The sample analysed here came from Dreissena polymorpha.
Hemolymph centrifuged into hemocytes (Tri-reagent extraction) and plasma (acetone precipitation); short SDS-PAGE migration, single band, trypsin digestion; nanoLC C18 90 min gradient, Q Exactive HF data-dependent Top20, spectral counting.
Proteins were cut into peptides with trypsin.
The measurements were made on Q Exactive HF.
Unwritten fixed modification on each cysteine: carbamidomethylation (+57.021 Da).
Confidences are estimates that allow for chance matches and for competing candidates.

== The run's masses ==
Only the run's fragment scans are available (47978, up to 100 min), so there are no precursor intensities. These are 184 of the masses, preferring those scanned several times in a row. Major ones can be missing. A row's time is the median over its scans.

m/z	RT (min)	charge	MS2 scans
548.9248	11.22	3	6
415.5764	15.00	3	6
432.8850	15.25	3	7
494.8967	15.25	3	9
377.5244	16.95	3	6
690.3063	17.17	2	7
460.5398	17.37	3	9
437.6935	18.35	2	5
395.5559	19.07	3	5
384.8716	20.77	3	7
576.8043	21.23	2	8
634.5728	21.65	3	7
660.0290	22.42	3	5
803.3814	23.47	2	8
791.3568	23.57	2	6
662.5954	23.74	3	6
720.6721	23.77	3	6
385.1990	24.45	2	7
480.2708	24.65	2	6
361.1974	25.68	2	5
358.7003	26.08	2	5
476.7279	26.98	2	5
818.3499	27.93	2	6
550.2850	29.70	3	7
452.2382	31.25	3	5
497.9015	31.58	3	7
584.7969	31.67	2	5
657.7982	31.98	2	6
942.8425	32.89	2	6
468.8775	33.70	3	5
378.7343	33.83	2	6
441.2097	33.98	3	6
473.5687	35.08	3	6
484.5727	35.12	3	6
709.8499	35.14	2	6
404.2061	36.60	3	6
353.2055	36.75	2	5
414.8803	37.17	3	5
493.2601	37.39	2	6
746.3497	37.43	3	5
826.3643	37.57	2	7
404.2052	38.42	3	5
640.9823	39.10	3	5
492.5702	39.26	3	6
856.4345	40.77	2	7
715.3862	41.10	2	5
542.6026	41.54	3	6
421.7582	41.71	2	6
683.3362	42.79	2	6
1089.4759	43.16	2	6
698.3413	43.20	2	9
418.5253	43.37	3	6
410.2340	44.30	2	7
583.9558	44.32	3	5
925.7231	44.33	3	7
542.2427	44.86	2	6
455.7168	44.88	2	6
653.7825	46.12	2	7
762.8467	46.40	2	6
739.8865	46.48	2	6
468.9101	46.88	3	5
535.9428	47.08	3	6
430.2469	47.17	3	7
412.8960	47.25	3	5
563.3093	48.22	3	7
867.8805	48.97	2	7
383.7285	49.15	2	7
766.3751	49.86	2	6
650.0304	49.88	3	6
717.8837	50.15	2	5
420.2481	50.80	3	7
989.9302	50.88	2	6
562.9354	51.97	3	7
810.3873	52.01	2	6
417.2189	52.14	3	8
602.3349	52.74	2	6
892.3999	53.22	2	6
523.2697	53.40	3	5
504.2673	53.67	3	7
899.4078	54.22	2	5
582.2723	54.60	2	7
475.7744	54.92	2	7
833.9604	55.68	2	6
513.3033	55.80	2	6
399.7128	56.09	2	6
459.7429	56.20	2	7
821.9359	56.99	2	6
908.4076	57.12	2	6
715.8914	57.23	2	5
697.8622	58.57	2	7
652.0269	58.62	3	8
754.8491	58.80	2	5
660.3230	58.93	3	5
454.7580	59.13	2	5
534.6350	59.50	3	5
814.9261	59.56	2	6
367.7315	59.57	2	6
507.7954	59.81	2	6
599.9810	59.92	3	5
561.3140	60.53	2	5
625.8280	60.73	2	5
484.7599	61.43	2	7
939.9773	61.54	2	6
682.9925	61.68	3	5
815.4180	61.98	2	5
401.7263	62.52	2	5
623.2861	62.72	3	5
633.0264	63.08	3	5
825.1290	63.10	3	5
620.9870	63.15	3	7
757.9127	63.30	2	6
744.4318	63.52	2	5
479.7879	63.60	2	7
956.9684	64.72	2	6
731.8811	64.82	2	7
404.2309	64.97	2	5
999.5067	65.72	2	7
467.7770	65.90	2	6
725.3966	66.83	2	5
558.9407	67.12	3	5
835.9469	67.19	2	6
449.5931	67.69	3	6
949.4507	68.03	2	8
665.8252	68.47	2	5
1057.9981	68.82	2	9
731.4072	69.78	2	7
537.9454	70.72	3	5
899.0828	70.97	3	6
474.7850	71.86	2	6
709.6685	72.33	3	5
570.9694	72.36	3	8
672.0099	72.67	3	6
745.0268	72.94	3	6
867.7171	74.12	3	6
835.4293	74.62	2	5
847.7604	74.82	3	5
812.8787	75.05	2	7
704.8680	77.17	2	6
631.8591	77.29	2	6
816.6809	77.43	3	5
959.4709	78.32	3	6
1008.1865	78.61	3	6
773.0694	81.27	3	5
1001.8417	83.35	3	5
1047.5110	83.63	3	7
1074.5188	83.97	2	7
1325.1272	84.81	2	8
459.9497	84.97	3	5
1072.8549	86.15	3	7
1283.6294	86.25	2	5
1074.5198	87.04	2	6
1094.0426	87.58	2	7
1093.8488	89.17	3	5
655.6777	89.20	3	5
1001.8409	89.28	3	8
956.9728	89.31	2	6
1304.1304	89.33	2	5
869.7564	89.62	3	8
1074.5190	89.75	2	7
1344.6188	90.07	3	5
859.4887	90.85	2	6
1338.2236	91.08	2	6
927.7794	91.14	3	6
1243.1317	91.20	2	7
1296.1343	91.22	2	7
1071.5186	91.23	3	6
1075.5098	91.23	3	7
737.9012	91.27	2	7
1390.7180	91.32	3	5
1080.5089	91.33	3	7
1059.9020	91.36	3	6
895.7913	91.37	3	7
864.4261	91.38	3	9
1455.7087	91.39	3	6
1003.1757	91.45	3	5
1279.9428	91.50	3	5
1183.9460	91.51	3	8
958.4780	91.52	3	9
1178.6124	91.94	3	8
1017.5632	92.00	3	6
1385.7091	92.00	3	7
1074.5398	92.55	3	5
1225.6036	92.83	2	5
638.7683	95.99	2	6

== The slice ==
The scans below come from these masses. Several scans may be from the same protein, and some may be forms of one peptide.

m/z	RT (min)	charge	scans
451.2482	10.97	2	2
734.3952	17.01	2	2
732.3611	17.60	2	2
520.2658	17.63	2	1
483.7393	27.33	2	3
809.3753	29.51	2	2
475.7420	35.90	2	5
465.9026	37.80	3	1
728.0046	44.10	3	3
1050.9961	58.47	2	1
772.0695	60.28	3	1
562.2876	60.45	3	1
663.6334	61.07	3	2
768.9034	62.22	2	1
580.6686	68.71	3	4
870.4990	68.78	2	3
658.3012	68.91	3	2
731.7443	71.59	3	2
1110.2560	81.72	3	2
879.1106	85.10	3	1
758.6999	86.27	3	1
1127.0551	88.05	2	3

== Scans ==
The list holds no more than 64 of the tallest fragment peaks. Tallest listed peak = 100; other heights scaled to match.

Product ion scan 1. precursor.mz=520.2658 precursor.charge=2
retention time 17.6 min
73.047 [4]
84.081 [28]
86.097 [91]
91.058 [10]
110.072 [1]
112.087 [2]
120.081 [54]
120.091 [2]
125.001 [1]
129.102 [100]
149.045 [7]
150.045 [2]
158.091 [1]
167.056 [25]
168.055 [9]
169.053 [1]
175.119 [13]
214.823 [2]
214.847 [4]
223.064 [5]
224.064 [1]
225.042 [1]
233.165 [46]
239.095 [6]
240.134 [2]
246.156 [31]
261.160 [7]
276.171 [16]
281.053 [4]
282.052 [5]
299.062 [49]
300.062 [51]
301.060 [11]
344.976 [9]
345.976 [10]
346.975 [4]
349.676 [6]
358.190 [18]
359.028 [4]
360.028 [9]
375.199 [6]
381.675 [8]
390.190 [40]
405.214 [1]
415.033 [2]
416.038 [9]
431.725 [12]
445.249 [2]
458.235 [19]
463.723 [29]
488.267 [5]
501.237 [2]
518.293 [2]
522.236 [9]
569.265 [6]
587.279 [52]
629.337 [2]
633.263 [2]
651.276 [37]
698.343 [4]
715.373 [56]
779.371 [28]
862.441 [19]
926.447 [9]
Peptide: IFKEM(+15.99)EAR - 99%
Peaks accounted for: 175.119 (y1); 246.156 (y2); 375.199 (y3); 522.236 (y4); 651.276 (y5); 779.371 (y6); 390.190 (y6++); 926.447 (y7); 463.723 (y7++); 261.160 (b2); 518.293 (b4); 158.091 (y1-NH3); 458.235 (y4-CH4SO); 587.279 (y5-CH4SO); 633.263 (y5-H2O); 715.373 (y6-CH4SO); 358.190 (y6-CH4SO++); 381.675 (y6-NH3++); 862.441 (y7-CH4SO); 431.725 (y7-CH4SO++); 233.165 (a2); 488.267 (parent-CH4SO++); 276.171 (int FK); 405.214 (int FKE); 84.081 (immonium K-NH3); 86.097 (immonium L/I); 112.087 (immonium R-NH3); 120.081 (immonium F)

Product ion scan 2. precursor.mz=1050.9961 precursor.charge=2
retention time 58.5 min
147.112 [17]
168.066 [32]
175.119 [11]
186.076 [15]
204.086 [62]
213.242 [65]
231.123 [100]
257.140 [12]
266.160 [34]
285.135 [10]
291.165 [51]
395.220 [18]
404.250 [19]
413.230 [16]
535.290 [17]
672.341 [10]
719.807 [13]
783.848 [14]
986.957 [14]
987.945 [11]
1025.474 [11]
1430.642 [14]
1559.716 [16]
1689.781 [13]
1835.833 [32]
Peptide: KHFETSFFFEEHMISGK - 99%
Peaks accounted for: 147.112 (y1); 291.165 (y3); 404.250 (y4); 535.290 (y5); 672.341 (y6); 1559.716 (y13); 1835.833 (y15); 986.957 (y16++); 266.160 (b2); 413.230 (b3); 783.848 (b12++); 395.220 (b3-H2O); 257.140 (int HF-CO); 285.135 (int HF)

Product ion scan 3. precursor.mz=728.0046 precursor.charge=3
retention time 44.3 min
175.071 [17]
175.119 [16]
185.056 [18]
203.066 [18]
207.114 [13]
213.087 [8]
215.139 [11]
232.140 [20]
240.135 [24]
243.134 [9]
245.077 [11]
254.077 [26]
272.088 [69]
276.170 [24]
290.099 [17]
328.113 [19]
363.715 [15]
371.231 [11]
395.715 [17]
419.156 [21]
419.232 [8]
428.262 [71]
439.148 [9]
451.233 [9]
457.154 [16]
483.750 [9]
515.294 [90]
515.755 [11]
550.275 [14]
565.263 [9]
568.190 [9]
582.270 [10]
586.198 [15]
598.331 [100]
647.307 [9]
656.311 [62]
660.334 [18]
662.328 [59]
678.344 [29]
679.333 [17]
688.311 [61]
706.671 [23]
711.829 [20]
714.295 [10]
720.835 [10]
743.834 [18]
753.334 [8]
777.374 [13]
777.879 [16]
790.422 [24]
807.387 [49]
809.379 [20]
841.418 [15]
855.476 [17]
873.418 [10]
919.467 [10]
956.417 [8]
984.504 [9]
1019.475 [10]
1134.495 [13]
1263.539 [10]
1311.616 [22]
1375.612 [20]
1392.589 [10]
Peptide: DSSFKLEPDDEEKM(+15.99)SPVGR - 99%
Peaks accounted for: 175.119 (y1); 232.140 (y2); 428.262 (y4); 515.294 (y5); 662.328 (y6); 790.422 (y7); 395.715 (y7++); 919.467 (y8); 582.270 (y10++); 1375.612 (y12); 688.311 (y12++); 809.379 (y14++); 873.418 (y15++); 203.066 (b2); 290.099 (b3); 565.263 (b5); 678.344 (b6); 807.387 (b7); 1019.475 (b9); 1134.495 (b10); 1263.539 (b11); 1392.589 (b12); 598.331 (y6-CH4SO); 363.715 (y7-CH4SO++); 451.233 (y8-H2O++); 984.504 (y9-CH4SO); 515.755 (y9-H2O++); 550.275 (y10-CH4SO++); 1311.616 (y12-CH4SO); 656.311 (y12-CH4SO++); 743.834 (y13-H2O++); 777.374 (y14-CH4SO++); 841.418 (y15-CH4SO++); 185.056 (b2-H2O); 272.088 (b3-H2O); 419.156 (b4-H2O); 660.334 (b6-H2O); 175.071 (a2); 706.671 (parent-CH4SO+++); 213.087 (int PD); 215.139 (int LE-CO); 243.134 (int LE); 245.077 (int DE); 276.170 (int FK); 328.113 (int PDD); 371.231 (int KLE); 457.154 (int EPDD); 586.198 (int PDDEE); 714.295 (int PDDEEK); 777.879 (y14-CH4SO++ iso1)

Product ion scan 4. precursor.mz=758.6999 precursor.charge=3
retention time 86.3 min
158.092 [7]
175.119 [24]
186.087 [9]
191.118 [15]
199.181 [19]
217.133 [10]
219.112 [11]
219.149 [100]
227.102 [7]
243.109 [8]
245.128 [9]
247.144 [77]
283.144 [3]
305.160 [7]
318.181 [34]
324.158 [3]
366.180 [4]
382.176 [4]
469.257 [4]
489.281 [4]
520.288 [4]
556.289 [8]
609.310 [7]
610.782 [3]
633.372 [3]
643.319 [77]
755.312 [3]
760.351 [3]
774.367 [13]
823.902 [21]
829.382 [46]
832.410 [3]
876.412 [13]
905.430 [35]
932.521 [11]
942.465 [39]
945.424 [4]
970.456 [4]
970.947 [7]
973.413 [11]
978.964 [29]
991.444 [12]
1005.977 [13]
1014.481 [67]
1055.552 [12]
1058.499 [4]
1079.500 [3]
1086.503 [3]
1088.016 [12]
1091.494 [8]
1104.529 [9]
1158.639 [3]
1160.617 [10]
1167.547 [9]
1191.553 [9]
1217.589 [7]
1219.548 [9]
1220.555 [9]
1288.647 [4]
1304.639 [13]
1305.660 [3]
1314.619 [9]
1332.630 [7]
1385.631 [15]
Peptide: not identified

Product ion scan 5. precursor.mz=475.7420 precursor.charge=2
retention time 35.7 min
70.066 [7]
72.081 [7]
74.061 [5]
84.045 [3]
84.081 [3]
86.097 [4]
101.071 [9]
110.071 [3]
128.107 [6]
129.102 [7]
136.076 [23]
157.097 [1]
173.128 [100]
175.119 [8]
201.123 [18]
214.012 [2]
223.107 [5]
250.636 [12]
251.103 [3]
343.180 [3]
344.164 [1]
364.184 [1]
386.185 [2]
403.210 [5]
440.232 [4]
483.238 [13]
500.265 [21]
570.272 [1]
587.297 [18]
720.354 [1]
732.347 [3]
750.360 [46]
Peptide: TVYSPPMR - 99%
Peaks accounted for: 175.119 (y1); 403.210 (y3); 500.265 (y4); 250.636 (y4++); 587.297 (y5); 750.360 (y6); 201.123 (b2); 364.184 (b3); 386.185 (y3-NH3); 483.238 (y4-NH3); 570.272 (y5-NH3); 732.347 (y6-H2O); 74.061 (a1); 173.128 (a2); 223.107 (int YS-CO); 251.103 (int YS); 70.066 (immonium P); 72.081 (immonium V); 136.076 (immonium Y)

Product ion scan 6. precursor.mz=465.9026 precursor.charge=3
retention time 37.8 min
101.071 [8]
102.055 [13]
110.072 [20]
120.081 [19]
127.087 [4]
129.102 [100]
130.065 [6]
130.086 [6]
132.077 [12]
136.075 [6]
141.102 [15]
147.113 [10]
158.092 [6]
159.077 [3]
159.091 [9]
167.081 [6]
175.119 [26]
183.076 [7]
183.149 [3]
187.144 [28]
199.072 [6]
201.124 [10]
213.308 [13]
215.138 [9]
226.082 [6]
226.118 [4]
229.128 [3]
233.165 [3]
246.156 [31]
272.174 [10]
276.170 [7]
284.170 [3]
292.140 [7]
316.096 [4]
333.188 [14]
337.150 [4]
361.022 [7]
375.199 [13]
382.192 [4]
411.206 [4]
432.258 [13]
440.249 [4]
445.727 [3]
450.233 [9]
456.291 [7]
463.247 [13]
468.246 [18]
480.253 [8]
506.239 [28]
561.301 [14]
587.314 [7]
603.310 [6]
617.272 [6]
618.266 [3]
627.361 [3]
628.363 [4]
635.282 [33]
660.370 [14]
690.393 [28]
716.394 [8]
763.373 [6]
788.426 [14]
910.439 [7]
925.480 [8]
Against scan 1, this peptide measures about 356.17 Da heavier. Shared peaks include that scan's y1, y2 and y3.
Peptide: EDKIFKEMEAR - 99%
Peaks accounted for: 175.119 (y1); 246.156 (y2); 375.199 (y3); 506.239 (y4); 635.282 (y5); 763.373 (y6); 382.192 (y6++); 910.439 (y7); 158.092 (y1-NH3); 229.128 (y2-NH3); 617.272 (y5-H2O); 468.246 (b4-H2O); 102.055 (a1); 120.081 (immonium F)

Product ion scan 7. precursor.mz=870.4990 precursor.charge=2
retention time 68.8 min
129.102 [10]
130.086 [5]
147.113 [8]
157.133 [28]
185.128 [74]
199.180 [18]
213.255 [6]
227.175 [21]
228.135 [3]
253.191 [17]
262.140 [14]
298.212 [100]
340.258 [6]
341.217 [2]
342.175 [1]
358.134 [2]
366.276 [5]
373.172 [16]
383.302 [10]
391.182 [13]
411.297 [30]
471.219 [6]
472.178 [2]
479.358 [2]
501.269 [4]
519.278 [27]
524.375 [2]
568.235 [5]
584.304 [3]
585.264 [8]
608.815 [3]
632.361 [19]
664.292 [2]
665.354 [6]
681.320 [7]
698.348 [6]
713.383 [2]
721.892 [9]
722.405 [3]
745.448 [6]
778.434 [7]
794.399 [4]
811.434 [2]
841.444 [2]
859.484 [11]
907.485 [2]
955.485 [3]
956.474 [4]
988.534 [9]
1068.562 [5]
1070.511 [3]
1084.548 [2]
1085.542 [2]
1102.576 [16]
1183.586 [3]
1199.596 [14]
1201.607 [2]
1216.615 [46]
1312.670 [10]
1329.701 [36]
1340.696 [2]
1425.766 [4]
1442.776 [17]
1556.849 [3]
Peptide: ALLLLNNENILKEDK - 99%
Peaks accounted for: 147.113 (y1); 262.140 (y2); 391.182 (y3); 519.278 (y4); 632.361 (y5); 745.448 (y6); 859.484 (y7); 988.534 (y8); 1102.576 (y9); 1216.615 (y10); 608.815 (y10++); 1329.701 (y11); 665.354 (y11++); 1442.776 (y12); 721.892 (y12++); 778.434 (y13++); 185.128 (b2); 298.212 (b3); 411.297 (b4); 524.375 (b5); 129.102 (y1-H2O); 130.086 (y1-NH3); 373.172 (y3-H2O); 501.269 (y4-H2O); 1085.542 (y9-NH3); 1199.596 (y10-NH3); 1312.670 (y11-NH3); 1425.766 (y12-NH3); 713.383 (y12-NH3++); 157.133 (a2); 383.302 (a4); 199.180 (int LL-CO); 227.175 (int LL); 228.135 (int LN); 340.258 (int LLL); 341.217 (int LLN); 342.175 (int LNN); 358.134 (int NNE); 471.219 (int LNNE); 472.178 (int NNEN)

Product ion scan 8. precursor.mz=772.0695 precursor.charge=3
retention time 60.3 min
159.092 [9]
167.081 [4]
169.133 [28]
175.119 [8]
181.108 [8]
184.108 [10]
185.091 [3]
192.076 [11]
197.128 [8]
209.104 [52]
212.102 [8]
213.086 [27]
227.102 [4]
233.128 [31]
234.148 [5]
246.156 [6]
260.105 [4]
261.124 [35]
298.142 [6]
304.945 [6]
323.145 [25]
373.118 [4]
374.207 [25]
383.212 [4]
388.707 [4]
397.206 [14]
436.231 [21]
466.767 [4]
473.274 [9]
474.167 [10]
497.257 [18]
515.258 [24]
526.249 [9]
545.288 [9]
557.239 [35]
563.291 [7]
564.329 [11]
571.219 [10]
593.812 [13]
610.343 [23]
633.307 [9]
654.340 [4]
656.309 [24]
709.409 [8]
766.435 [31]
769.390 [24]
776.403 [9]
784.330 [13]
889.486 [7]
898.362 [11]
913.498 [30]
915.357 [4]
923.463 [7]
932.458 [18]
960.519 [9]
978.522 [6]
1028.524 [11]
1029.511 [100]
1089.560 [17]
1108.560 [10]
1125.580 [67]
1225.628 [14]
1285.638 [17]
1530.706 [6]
Peptide: AHNLKPDIAEPVPYIVCYSK - 99%
Peaks accounted for: 234.148 (y2); 397.206 (y3); 557.239 (y4); 656.309 (y5); 769.390 (y6); 932.458 (y7); 1029.511 (y8); 515.258 (y8++); 1225.628 (y10); 209.104 (b2); 323.145 (b3); 436.231 (b4); 564.329 (b5); 776.403 (b7); 388.707 (b7++); 889.486 (b8); 960.519 (b9); 1089.560 (b10); 545.288 (b10++); 593.812 (b11++); 181.108 (a2); 169.133 (int PV-CO); 185.091 (int PD-CO); 197.128 (int PV); 213.086 (int PD); 227.102 (int EP); 233.128 (int PY-CO); 260.105 (int VC); 261.124 (int PY); 298.142 (int AEP); 374.207 (int PYI); 473.274 (int VPYI); 526.249 (int PDIAE); 633.307 (int PYIVC)

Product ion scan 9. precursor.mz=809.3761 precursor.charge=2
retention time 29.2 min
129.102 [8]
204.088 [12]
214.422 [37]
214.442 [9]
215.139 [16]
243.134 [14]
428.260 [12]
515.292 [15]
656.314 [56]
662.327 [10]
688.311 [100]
Relative to scan 3, the neutral mass is about 564.25 Da lighter. Shared peaks include that scan's y4, y5, y6 and y12++. Moved by the same mass: scan 3's b7 to 243.134 (b2 here).
Peptide: LEPDDEEKM(+15.99)SPVGR - 90%
Peaks accounted for: 428.260 (y4); 515.292 (y5); 662.327 (y6); 688.311 (y12++); 243.134 (b2); 656.314 (y12-CH4SO++); 215.139 (a2)

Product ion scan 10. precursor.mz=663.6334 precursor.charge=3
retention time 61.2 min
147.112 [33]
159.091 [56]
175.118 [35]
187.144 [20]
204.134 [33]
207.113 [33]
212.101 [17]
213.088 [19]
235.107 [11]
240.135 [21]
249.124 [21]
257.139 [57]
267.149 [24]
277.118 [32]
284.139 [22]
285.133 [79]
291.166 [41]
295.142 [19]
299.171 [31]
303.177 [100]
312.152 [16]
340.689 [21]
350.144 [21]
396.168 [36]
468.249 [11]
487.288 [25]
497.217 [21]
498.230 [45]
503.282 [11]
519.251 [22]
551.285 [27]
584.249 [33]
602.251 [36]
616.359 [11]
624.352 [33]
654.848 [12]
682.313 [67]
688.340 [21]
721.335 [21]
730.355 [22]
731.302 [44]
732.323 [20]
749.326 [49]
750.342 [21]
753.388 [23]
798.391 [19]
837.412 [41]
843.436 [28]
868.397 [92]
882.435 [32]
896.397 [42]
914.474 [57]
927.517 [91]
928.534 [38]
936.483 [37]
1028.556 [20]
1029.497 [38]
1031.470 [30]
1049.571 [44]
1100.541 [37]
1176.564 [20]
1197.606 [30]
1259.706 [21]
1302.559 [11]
Peptide: HFETSFFFEEHM(+15.99)ISGK - 99%
Peaks accounted for: 147.112 (y1); 204.134 (y2); 291.166 (y3); 551.285 (y5); 688.340 (y6); 285.133 (b2); 602.251 (b5); 749.326 (b6); 896.397 (b7); 487.288 (y5-CH4SO); 753.388 (y7-CH4SO); 882.435 (y8-CH4SO); 1029.497 (y9-CH4SO); 1176.564 (y10-CH4SO); 396.168 (b3-H2O); 497.217 (b4-H2O); 584.249 (b5-H2O); 731.302 (b6-H2O); 257.139 (a2); 868.397 (a7)

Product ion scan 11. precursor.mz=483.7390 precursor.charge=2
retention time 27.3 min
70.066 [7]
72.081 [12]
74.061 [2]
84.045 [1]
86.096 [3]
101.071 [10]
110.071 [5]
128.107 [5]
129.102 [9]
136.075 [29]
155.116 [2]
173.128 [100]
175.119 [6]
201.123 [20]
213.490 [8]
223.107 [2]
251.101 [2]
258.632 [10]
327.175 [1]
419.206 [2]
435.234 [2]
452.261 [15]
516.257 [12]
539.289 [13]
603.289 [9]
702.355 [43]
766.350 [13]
Relative to scan 5, the neutral mass is about 15.99 Da heavier. The peaks in common include that scan's b2 and y1. Shifted by that mass, divided by the ion's charge: scan 5's y3 to 419.206, y4 to 516.257, y4++ to 258.632, y5 to 603.289, y6 to 766.350.
Peptide: TVYSPPM(+15.99)R - 99%
Peaks accounted for: 175.119 (y1); 419.206 (y3); 516.257 (y4); 258.632 (y4++); 603.289 (y5); 766.350 (y6); 201.123 (b2); 452.261 (y4-CH4SO); 539.289 (y5-CH4SO); 702.355 (y6-CH4SO); 74.061 (a1); 173.128 (a2); 223.107 (int YS-CO); 251.101 (int YS); 70.066 (immonium P); 72.081 (immonium V); 136.075 (immonium Y)

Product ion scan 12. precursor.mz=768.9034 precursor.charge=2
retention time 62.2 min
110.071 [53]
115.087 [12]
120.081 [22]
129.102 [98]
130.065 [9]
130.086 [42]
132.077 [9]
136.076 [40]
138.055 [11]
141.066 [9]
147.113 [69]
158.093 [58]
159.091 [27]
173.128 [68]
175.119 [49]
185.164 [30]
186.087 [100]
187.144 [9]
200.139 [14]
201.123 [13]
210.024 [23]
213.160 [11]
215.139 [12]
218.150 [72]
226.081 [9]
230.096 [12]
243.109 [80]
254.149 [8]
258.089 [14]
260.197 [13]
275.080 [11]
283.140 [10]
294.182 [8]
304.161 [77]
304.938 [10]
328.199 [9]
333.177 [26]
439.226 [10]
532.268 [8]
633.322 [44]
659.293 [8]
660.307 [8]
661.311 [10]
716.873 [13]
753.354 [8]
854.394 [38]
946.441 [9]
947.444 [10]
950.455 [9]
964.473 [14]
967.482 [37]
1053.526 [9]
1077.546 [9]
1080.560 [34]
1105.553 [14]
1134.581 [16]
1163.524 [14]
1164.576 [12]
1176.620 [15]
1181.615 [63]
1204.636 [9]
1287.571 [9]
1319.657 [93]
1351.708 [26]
Peptide: no confident match

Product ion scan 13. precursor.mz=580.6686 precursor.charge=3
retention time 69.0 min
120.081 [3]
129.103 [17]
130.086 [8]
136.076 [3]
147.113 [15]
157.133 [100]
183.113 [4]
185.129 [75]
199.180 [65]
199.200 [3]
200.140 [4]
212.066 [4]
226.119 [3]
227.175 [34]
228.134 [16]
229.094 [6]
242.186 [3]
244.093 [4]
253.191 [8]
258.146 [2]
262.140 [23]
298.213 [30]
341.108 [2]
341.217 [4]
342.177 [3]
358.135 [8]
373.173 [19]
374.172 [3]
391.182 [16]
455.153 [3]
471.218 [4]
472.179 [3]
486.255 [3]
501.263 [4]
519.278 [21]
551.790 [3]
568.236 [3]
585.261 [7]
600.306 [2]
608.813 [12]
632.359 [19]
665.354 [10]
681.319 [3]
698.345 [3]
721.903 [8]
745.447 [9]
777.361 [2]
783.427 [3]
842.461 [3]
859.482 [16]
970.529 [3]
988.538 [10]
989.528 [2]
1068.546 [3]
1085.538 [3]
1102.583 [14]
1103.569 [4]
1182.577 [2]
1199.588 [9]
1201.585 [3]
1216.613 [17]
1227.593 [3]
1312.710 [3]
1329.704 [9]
The same neutral mass as scan 7, at another charge and at about the same time. The peaks in common include scan 7's y7, y8, y9, y10, y10++, y11, y11++ and y12++.
Peptide: ALLLLNNENILKEDK - 99%
Peaks accounted for: 147.113 (y1); 262.140 (y2); 391.182 (y3); 519.278 (y4); 632.359 (y5); 745.447 (y6); 859.482 (y7); 988.538 (y8); 1102.583 (y9); 551.790 (y9++); 1216.613 (y10); 608.813 (y10++); 1329.704 (y11); 665.354 (y11++); 721.903 (y12++); 185.129 (b2); 298.213 (b3); 129.103 (y1-H2O); 130.086 (y1-NH3); 373.173 (y3-H2O); 501.263 (y4-H2O); 842.461 (y7-NH3); 970.529 (y8-H2O); 486.255 (y8-NH3++); 1085.538 (y9-NH3); 1199.588 (y10-NH3); 157.133 (a2); 199.180 (int LL-CO); 200.140 (int LN-CO); 227.175 (int LL); 228.134 (int LN); 229.094 (int NN); 242.186 (int LK); 244.093 (int NE); 258.146 (int KE); 341.217 (int LLN); 342.177 (int LNN); 358.135 (int NNE); 471.218 (int LNNE); 472.179 (int NNEN)

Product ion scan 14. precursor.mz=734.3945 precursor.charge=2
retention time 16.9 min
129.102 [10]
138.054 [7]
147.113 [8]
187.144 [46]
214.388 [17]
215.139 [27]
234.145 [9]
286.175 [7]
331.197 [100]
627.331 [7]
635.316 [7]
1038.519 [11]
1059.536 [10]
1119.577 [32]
Peptide: TLAETHQEKVPSK - 99%
Peaks accounted for: 147.113 (y1); 234.145 (y2); 331.197 (y3); 627.331 (y11++); 215.139 (b2); 286.175 (b3); 1038.519 (b9); 129.102 (y1-H2O); 635.316 (b6-H2O); 1119.577 (b10-H2O); 187.144 (a2)

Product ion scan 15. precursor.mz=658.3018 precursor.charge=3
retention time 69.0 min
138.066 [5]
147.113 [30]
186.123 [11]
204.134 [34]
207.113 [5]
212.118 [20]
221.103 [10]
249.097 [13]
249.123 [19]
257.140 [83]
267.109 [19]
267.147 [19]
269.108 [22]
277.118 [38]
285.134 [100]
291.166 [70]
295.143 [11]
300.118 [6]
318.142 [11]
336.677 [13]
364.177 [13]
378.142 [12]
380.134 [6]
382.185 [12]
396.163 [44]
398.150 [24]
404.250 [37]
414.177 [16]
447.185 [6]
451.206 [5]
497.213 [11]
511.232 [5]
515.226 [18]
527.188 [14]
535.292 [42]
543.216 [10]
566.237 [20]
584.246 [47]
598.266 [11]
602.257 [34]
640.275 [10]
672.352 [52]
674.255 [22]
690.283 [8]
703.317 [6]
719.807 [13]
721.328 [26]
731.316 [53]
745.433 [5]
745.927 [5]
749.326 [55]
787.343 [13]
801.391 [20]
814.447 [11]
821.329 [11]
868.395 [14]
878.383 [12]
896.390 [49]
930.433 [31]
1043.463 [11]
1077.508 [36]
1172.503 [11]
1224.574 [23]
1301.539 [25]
Relative to scan 10, this peptide measures about 15.99 Da lighter. The peaks in common include that scan's b2, b5, b6, b7, y1, y2 and y3. Moved by the same mass: scan 10's y5 to 535.292, y6 to 672.352.
Peptide: HFETSFFFEEHMISGK - 99%
Peaks accounted for: 147.113 (y1); 204.134 (y2); 291.166 (y3); 404.250 (y4); 535.292 (y5); 672.352 (y6); 336.677 (y6++); 801.391 (y7); 930.433 (y8); 1077.508 (y9); 1224.574 (y10); 285.134 (b2); 414.177 (b3); 515.226 (b4); 602.257 (b5); 749.326 (b6); 896.390 (b7); 1043.463 (b8); 1172.503 (b9); 1301.539 (b10); 719.807 (b11++); 186.123 (y2-H2O); 721.328 (y12-NH3++); 396.163 (b3-H2O); 497.213 (b4-H2O); 584.246 (b5-H2O); 731.316 (b6-H2O); 878.383 (b7-H2O); 257.140 (a2); 868.395 (a7); 249.097 (int EH-H2O); 249.123 (int FE-CO); 267.109 (int EH); 267.147 (int FF-CO); 269.108 (int HM); 277.118 (int FE); 295.143 (int FF); 398.150 (int EHM); 511.232 (int EHMI); 527.188 (int EEHM); 543.216 (int FEEH)

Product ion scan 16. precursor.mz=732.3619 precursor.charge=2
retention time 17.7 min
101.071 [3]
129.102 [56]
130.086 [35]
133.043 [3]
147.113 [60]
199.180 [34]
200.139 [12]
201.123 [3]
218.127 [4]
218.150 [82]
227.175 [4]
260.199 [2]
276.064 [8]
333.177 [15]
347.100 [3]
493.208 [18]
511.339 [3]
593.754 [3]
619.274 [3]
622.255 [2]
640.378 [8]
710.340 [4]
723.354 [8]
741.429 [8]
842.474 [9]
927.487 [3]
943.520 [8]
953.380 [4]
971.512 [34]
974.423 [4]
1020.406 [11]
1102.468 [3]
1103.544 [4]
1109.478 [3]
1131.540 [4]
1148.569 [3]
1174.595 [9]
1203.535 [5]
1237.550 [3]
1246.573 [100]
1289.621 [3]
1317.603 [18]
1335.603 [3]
Peptide: LIQRETTECDAK - 99%
Peaks accounted for: 147.113 (y1); 218.150 (y2); 333.177 (y3); 493.208 (y4); 622.255 (y5); 953.380 (y8); 1109.478 (y9); 1237.550 (y10); 619.274 (y10++); 227.175 (b2); 511.339 (b4); 640.378 (b5); 741.429 (b6); 842.474 (b7); 971.512 (b8); 1131.540 (b9); 1246.573 (b10); 1317.603 (b11); 129.102 (y1-H2O); 130.086 (y1-NH3); 200.139 (y2-H2O); 201.123 (y2-NH3); 199.180 (a2); 943.520 (a8); 1289.621 (a11); 723.354 (parent-H2O++); 276.064 (int CD); 347.100 (int CDA); 101.071 (immonium Q); 133.043 (immonium C(cam))

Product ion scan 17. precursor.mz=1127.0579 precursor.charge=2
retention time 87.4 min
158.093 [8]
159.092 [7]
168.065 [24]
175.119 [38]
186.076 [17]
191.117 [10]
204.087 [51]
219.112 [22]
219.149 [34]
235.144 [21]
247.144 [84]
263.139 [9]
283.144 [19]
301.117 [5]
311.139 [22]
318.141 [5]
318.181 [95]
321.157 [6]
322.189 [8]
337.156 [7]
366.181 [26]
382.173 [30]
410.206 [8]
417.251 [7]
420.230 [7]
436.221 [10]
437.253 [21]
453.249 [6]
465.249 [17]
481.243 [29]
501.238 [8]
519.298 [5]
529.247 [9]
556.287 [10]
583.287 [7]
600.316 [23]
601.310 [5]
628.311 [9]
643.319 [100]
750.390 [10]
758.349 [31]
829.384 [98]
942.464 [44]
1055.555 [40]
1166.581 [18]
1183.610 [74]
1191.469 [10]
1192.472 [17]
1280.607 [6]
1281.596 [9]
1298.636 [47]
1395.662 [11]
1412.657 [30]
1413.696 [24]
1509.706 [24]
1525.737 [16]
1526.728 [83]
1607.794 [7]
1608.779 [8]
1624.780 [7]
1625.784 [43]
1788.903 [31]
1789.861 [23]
Peptide: VFAFYVNNN(+0.98)QLIADSSFFR - 98%
Peaks accounted for: 175.119 (y1); 322.189 (y2); 556.287 (y4); 643.319 (y5); 758.349 (y6); 829.384 (y7); 942.464 (y8); 1055.555 (y9); 1183.610 (y10); 1298.636 (y11); 1526.728 (y13); 1625.784 (y14); 247.144 (b2); 318.181 (b3); 465.249 (b4); 628.311 (b5); 158.093 (y1-NH3); 1166.581 (y10-NH3); 1281.596 (y11-NH3); 1395.662 (y12-NH3); 1509.706 (y13-NH3); 1607.794 (y14-H2O); 1608.779 (y14-NH3); 219.149 (a2); 437.253 (a4); 600.316 (a5); 191.117 (int FA-CO); 219.112 (int FA); 235.144 (int YV-CO); 263.139 (int YV); 283.144 (int FY-CO); 311.139 (int FY); 366.181 (int FAF); 382.173 (int AFY); 410.206 (int FYV); 481.243 (int AFYV); 529.247 (int FAFY)

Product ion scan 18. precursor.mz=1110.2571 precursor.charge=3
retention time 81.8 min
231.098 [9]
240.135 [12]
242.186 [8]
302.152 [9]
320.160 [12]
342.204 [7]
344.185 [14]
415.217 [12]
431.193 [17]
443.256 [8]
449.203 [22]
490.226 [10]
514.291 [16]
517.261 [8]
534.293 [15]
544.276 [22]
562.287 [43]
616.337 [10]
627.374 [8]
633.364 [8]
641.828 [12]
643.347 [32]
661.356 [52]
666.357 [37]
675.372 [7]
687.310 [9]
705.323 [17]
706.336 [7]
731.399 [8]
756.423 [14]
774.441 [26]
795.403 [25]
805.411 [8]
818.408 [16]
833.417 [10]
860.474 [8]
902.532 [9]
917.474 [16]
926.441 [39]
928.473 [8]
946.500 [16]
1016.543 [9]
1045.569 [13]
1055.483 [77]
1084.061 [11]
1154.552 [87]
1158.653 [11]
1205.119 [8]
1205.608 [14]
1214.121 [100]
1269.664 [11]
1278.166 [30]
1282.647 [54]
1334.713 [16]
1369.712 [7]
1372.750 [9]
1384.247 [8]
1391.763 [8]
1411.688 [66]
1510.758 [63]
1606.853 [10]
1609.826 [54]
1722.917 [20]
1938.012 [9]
Peptide: FATELVLKPYTGASQIVVEKVEMEGSSFIR - 99%
Peaks accounted for: 666.357 (y6); 795.403 (y7); 926.441 (y8); 1055.483 (y9); 1154.552 (y10); 1282.647 (y11); 641.828 (y11++); 1411.688 (y12); 1510.758 (y13); 1609.826 (y14); 805.411 (y14++); 1722.917 (y15); 1938.012 (y17); 1084.061 (y20++); 1214.121 (y22++); 1278.166 (y23++); 1334.713 (y24++); 1384.247 (y25++); 320.160 (b3); 449.203 (b4); 562.287 (b5); 661.356 (b6); 774.441 (b7); 902.532 (b8); 1391.763 (b13); 1606.853 (b15); 860.474 (b16++); 917.474 (y16-NH3++); 1205.119 (y22-H2O++); 1205.608 (y22-NH3++); 1269.664 (y23-NH3++); 302.152 (b3-H2O); 431.193 (b4-H2O); 544.276 (b5-H2O); 643.347 (b6-H2O); 756.423 (b7-H2O); 443.256 (b8-NH3++); 534.293 (a5); 633.364 (a6); 231.098 (int TE); 242.186 (int LK); 342.204 (int ELV); 344.185 (int TEL); 415.217 (int ATEL)

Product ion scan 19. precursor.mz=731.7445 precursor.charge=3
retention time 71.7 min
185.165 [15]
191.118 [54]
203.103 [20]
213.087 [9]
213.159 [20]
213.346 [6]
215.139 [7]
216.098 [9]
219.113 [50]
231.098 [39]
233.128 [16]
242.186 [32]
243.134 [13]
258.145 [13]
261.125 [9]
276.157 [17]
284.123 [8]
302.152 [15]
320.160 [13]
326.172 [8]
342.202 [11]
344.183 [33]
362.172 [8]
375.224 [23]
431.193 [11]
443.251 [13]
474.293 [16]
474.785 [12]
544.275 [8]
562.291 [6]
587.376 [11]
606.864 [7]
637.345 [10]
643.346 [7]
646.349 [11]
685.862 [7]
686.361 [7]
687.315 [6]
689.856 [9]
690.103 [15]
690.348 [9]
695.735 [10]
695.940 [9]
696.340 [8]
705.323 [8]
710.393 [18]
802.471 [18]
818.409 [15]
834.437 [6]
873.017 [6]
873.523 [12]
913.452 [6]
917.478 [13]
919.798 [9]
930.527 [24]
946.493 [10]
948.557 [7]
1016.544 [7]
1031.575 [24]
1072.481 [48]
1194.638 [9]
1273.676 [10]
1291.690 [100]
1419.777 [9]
Compared with scan 18, the neutral mass is about 1135.54 Da lighter. Shared peaks include that scan's b3 and b5. Shifted by that mass: that scan's y12 to 276.157 (y2 here), y13 to 375.224 (y3 here), y14 to 474.293 (y4 here), y15 to 587.376 (y5 here), y17 to 802.471 (y7 here).
Peptide: FATELVLKPYTGASQIVVEK - 99%
Peaks accounted for: 276.157 (y2); 375.224 (y3); 474.293 (y4); 587.376 (y5); 802.471 (y7); 930.527 (y9); 1031.575 (y10); 1194.638 (y11); 1291.690 (y12); 646.349 (y12++); 1419.777 (y13); 710.393 (y13++); 873.017 (y16++); 219.113 (b2); 320.160 (b3); 562.291 (b5); 258.145 (y2-H2O); 1273.676 (y12-H2O); 637.345 (y12-H2O++); 302.152 (b3-H2O); 431.193 (b4-H2O); 544.275 (b5-H2O); 643.346 (b6-H2O); 191.118 (a2); 185.165 (int LV-CO); 203.103 (int TE-CO); 213.087 (int TE-H2O); 213.159 (int LV); 215.139 (int EL-CO); 216.098 (int SQ); 231.098 (int TE); 233.128 (int PY-CO); 242.186 (int LK); 243.134 (int EL); 261.125 (int PY); 326.172 (int TEL-H2O); 342.202 (int ELV); 344.183 (int TEL); 362.172 (int PYT); 443.251 (int TELV); 873.523 (y16++ iso1)

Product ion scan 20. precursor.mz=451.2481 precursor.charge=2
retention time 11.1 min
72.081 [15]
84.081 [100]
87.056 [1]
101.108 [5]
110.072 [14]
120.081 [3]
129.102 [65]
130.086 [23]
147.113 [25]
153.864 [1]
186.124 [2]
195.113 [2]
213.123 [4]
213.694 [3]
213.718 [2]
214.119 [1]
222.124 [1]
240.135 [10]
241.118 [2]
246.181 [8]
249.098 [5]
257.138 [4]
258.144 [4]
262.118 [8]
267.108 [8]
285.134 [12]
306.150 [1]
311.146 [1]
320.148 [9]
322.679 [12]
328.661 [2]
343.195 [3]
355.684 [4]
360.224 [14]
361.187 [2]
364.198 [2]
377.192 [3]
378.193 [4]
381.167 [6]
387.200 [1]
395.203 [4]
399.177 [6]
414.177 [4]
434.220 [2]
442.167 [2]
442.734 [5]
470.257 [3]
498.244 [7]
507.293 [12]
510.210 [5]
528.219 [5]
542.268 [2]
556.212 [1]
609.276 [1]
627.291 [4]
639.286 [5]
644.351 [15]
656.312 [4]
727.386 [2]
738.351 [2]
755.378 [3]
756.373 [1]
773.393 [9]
Peptide: KEHFNVK - 99%
Peaks accounted for: 147.113 (y1); 246.181 (y2); 360.224 (y3); 507.293 (y4); 644.351 (y5); 322.679 (y5++); 773.393 (y6); 387.200 (y6++); 258.144 (b2); 395.203 (b3); 542.268 (b4); 656.312 (b5); 328.661 (b5++); 755.378 (b6); 378.193 (b6++); 129.102 (y1-H2O); 130.086 (y1-NH3); 343.195 (y3-NH3); 756.373 (y6-NH3); 240.135 (b2-H2O); 241.118 (b2-NH3); 377.192 (b3-H2O); 639.286 (b5-NH3); 320.148 (b5-NH3++); 738.351 (b6-NH3); 101.108 (a1); 727.386 (a6); 442.734 (parent-NH3++); 186.124 (int NV-CO); 214.119 (int NV); 249.098 (int EH-H2O); 257.138 (int HF-CO); 262.118 (int FN); 267.108 (int EH); 285.134 (int HF); 361.187 (int FNV); 399.177 (int HFN); 414.177 (int EHF); 498.244 (int HFNV); 528.219 (int EHFN); 72.081 (immonium V); 84.081 (immonium K-NH3); 87.056 (immonium N); 110.072 (immonium H); 120.081 (immonium F)

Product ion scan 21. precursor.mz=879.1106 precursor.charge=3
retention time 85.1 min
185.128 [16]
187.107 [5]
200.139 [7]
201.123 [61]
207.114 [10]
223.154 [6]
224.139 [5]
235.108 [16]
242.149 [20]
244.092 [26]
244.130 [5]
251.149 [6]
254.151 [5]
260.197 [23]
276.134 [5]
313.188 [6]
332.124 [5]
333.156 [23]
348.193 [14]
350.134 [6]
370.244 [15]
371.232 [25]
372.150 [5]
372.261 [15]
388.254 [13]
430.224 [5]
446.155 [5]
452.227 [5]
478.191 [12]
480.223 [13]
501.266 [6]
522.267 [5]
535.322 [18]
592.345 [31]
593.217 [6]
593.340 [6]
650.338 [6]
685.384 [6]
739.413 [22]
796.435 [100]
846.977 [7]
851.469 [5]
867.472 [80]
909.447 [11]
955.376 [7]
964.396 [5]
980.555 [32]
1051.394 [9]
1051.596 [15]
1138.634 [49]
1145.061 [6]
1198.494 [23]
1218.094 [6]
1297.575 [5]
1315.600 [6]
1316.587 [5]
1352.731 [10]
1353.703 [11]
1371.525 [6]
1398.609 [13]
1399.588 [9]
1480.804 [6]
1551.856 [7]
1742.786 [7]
Peptide: SIFSDQDQYAKDVSALAGFGFQLK - 99%
Peaks accounted for: 260.197 (y2); 388.254 (y3); 535.322 (y4); 592.345 (y5); 739.413 (y6); 796.435 (y7); 867.472 (y8); 980.555 (y9); 1051.596 (y10); 1138.634 (y11); 1352.731 (y13); 1480.804 (y14); 1551.856 (y15); 1218.094 (y22++); 201.123 (b2); 348.193 (b3); 1398.609 (b12); 370.244 (y3-H2O); 371.232 (y3-NH3); 185.128 (int AL); 187.107 (int VS); 200.139 (int AK); 207.114 (int FS-CO); 235.108 (int FS); 242.149 (int QL); 244.092 (int DQ); 244.130 (int KD); 276.134 (int FQ); 313.188 (int ALAG); 332.124 (int FSD-H2O); 333.156 (int GFQ); 350.134 (int FSD); 372.150 (int QDQ); 478.191 (int FSDQ); 480.223 (int FGFQ)

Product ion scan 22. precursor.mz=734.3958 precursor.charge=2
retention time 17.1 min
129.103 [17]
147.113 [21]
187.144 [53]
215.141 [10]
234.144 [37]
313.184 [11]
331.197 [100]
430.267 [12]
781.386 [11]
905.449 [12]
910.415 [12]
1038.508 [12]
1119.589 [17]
The same precursor as scan 14 and at about the same time. Recurring here: scan 14's b2, b9, y1, y2 and y3.
Peptide: TLAETHQEKVPSK - 99%
Peaks accounted for: 147.113 (y1); 234.144 (y2); 331.197 (y3); 430.267 (y4); 215.141 (b2); 781.386 (b7); 910.415 (b8); 1038.508 (b9); 129.103 (y1-H2O); 313.184 (y3-H2O); 1119.589 (b10-H2O); 187.144 (a2)

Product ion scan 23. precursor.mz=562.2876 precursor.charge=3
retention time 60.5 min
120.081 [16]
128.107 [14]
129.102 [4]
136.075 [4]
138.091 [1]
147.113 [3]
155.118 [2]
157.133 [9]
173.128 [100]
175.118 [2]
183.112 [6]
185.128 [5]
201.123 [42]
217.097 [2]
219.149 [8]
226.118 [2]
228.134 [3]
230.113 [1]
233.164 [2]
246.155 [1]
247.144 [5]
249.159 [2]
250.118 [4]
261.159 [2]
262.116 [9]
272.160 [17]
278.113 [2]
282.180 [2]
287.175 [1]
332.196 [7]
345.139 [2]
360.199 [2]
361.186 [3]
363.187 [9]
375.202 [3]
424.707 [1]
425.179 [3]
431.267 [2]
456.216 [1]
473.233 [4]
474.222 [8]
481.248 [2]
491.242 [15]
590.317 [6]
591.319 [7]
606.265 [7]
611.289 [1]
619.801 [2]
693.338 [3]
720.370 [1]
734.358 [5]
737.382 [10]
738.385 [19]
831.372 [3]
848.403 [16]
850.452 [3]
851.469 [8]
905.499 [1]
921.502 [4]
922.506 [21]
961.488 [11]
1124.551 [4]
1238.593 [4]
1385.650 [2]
Peptide: VTVFNYINKDMNAR - 99%
Peaks accounted for: 175.118 (y1); 246.155 (y2); 360.199 (y3); 491.242 (y4); 606.265 (y5); 734.358 (y6); 848.403 (y7); 424.707 (y7++); 961.488 (y8); 481.248 (y8++); 1124.551 (y9); 1238.593 (y10); 619.801 (y10++); 1385.650 (y11); 693.338 (y11++); 201.123 (b2); 831.372 (y7-NH3); 611.289 (y10-NH3++); 183.112 (b2-H2O); 282.180 (b3-H2O); 173.128 (a2); 219.149 (int VF-CO); 228.134 (int IN); 247.144 (int VF); 250.118 (int NY-CO); 262.116 (int FN); 278.113 (int NY); 361.186 (int VFN); 425.179 (int FNY); 120.081 (immonium F); 136.075 (immonium Y)
Likely also present: SLAIFVQTDK/2 at m/z 561.31, with 147.113 (y1); 272.160 (b3); 363.187 (y3); 590.317 (y5); 737.382 (y6); 921.502 (y8)

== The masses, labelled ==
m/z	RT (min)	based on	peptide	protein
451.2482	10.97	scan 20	KEHFNVK	Uncharacterized protein (A0A9D4I8P9)
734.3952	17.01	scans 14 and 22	TLAETHQEKVPSK	Uncharacterized protein (A0A9D4I8P9)
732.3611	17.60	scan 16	LIQRETTECDAK	Uncharacterized protein (A0A9D4I8P9)
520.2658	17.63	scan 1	IFKEM(+15.99)EAR	Uncharacterized protein (A0A9D4I8P9)
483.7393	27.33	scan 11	TVYSPPM(+15.99)R	Uncharacterized protein (A0A9D4I8P9)
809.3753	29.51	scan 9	LEPDDEEKM(+15.99)SPVGR	Uncharacterized protein (A0A9D4I8P9)
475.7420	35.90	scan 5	TVYSPPMR	Uncharacterized protein (A0A9D4I8P9)
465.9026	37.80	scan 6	EDKIFKEMEAR	Uncharacterized protein (A0A9D4I8P9)
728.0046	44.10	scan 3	DSSFKLEPDDEEKM(+15.99)SPVGR	Uncharacterized protein (A0A9D4I8P9)
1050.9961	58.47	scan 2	KHFETSFFFEEHMISGK	Uncharacterized protein (A0A9D4I8P9)
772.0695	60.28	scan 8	AHNLKPDIAEPVPYIVCYSK	Uncharacterized protein (A0A9D4I8P9)
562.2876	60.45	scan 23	VTVFNYINKDMNAR	Uncharacterized protein (A0A9D4I8P9)
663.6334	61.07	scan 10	HFETSFFFEEHM(+15.99)ISGK	Uncharacterized protein (A0A9D4I8P9)
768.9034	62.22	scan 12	unknown	-
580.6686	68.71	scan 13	ALLLLNNENILKEDK	Uncharacterized protein (A0A9D4I8P9)
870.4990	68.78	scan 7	ALLLLNNENILKEDK	Uncharacterized protein (A0A9D4I8P9)
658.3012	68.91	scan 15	HFETSFFFEEHMISGK	Uncharacterized protein (A0A9D4I8P9)
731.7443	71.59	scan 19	FATELVLKPYTGASQIVVEK	Uncharacterized protein (A0A9D4I8P9)
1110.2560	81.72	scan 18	FATELVLKPYTGASQIVVEKVEMEGSSFIR	Uncharacterized protein (A0A9D4I8P9)
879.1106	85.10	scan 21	SIFSDQDQYAKDVSALAGFGFQLK	Uncharacterized protein (A0A9D4I8P9)
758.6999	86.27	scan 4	unknown	-
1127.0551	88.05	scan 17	VFAFYVNNN(+0.98)QLIADSSFFR	Uncharacterized protein (A0A9D4I8P9)

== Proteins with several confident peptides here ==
- Scans 1, 2, 3, 5, 6, 7, 8, 9, 10, 11, 13, 14, 15, 16, 17, 18, 19, 20, 21, 22 and 23: 17 peptides of Uncharacterized protein (DPMN_187041, A0A9D4I8P9). These scans cover residues 433-462, 491-536, 580-602, 635-646, 687-706, 709-721, 748-771, 774-790 and 845-865 of its 896 residues.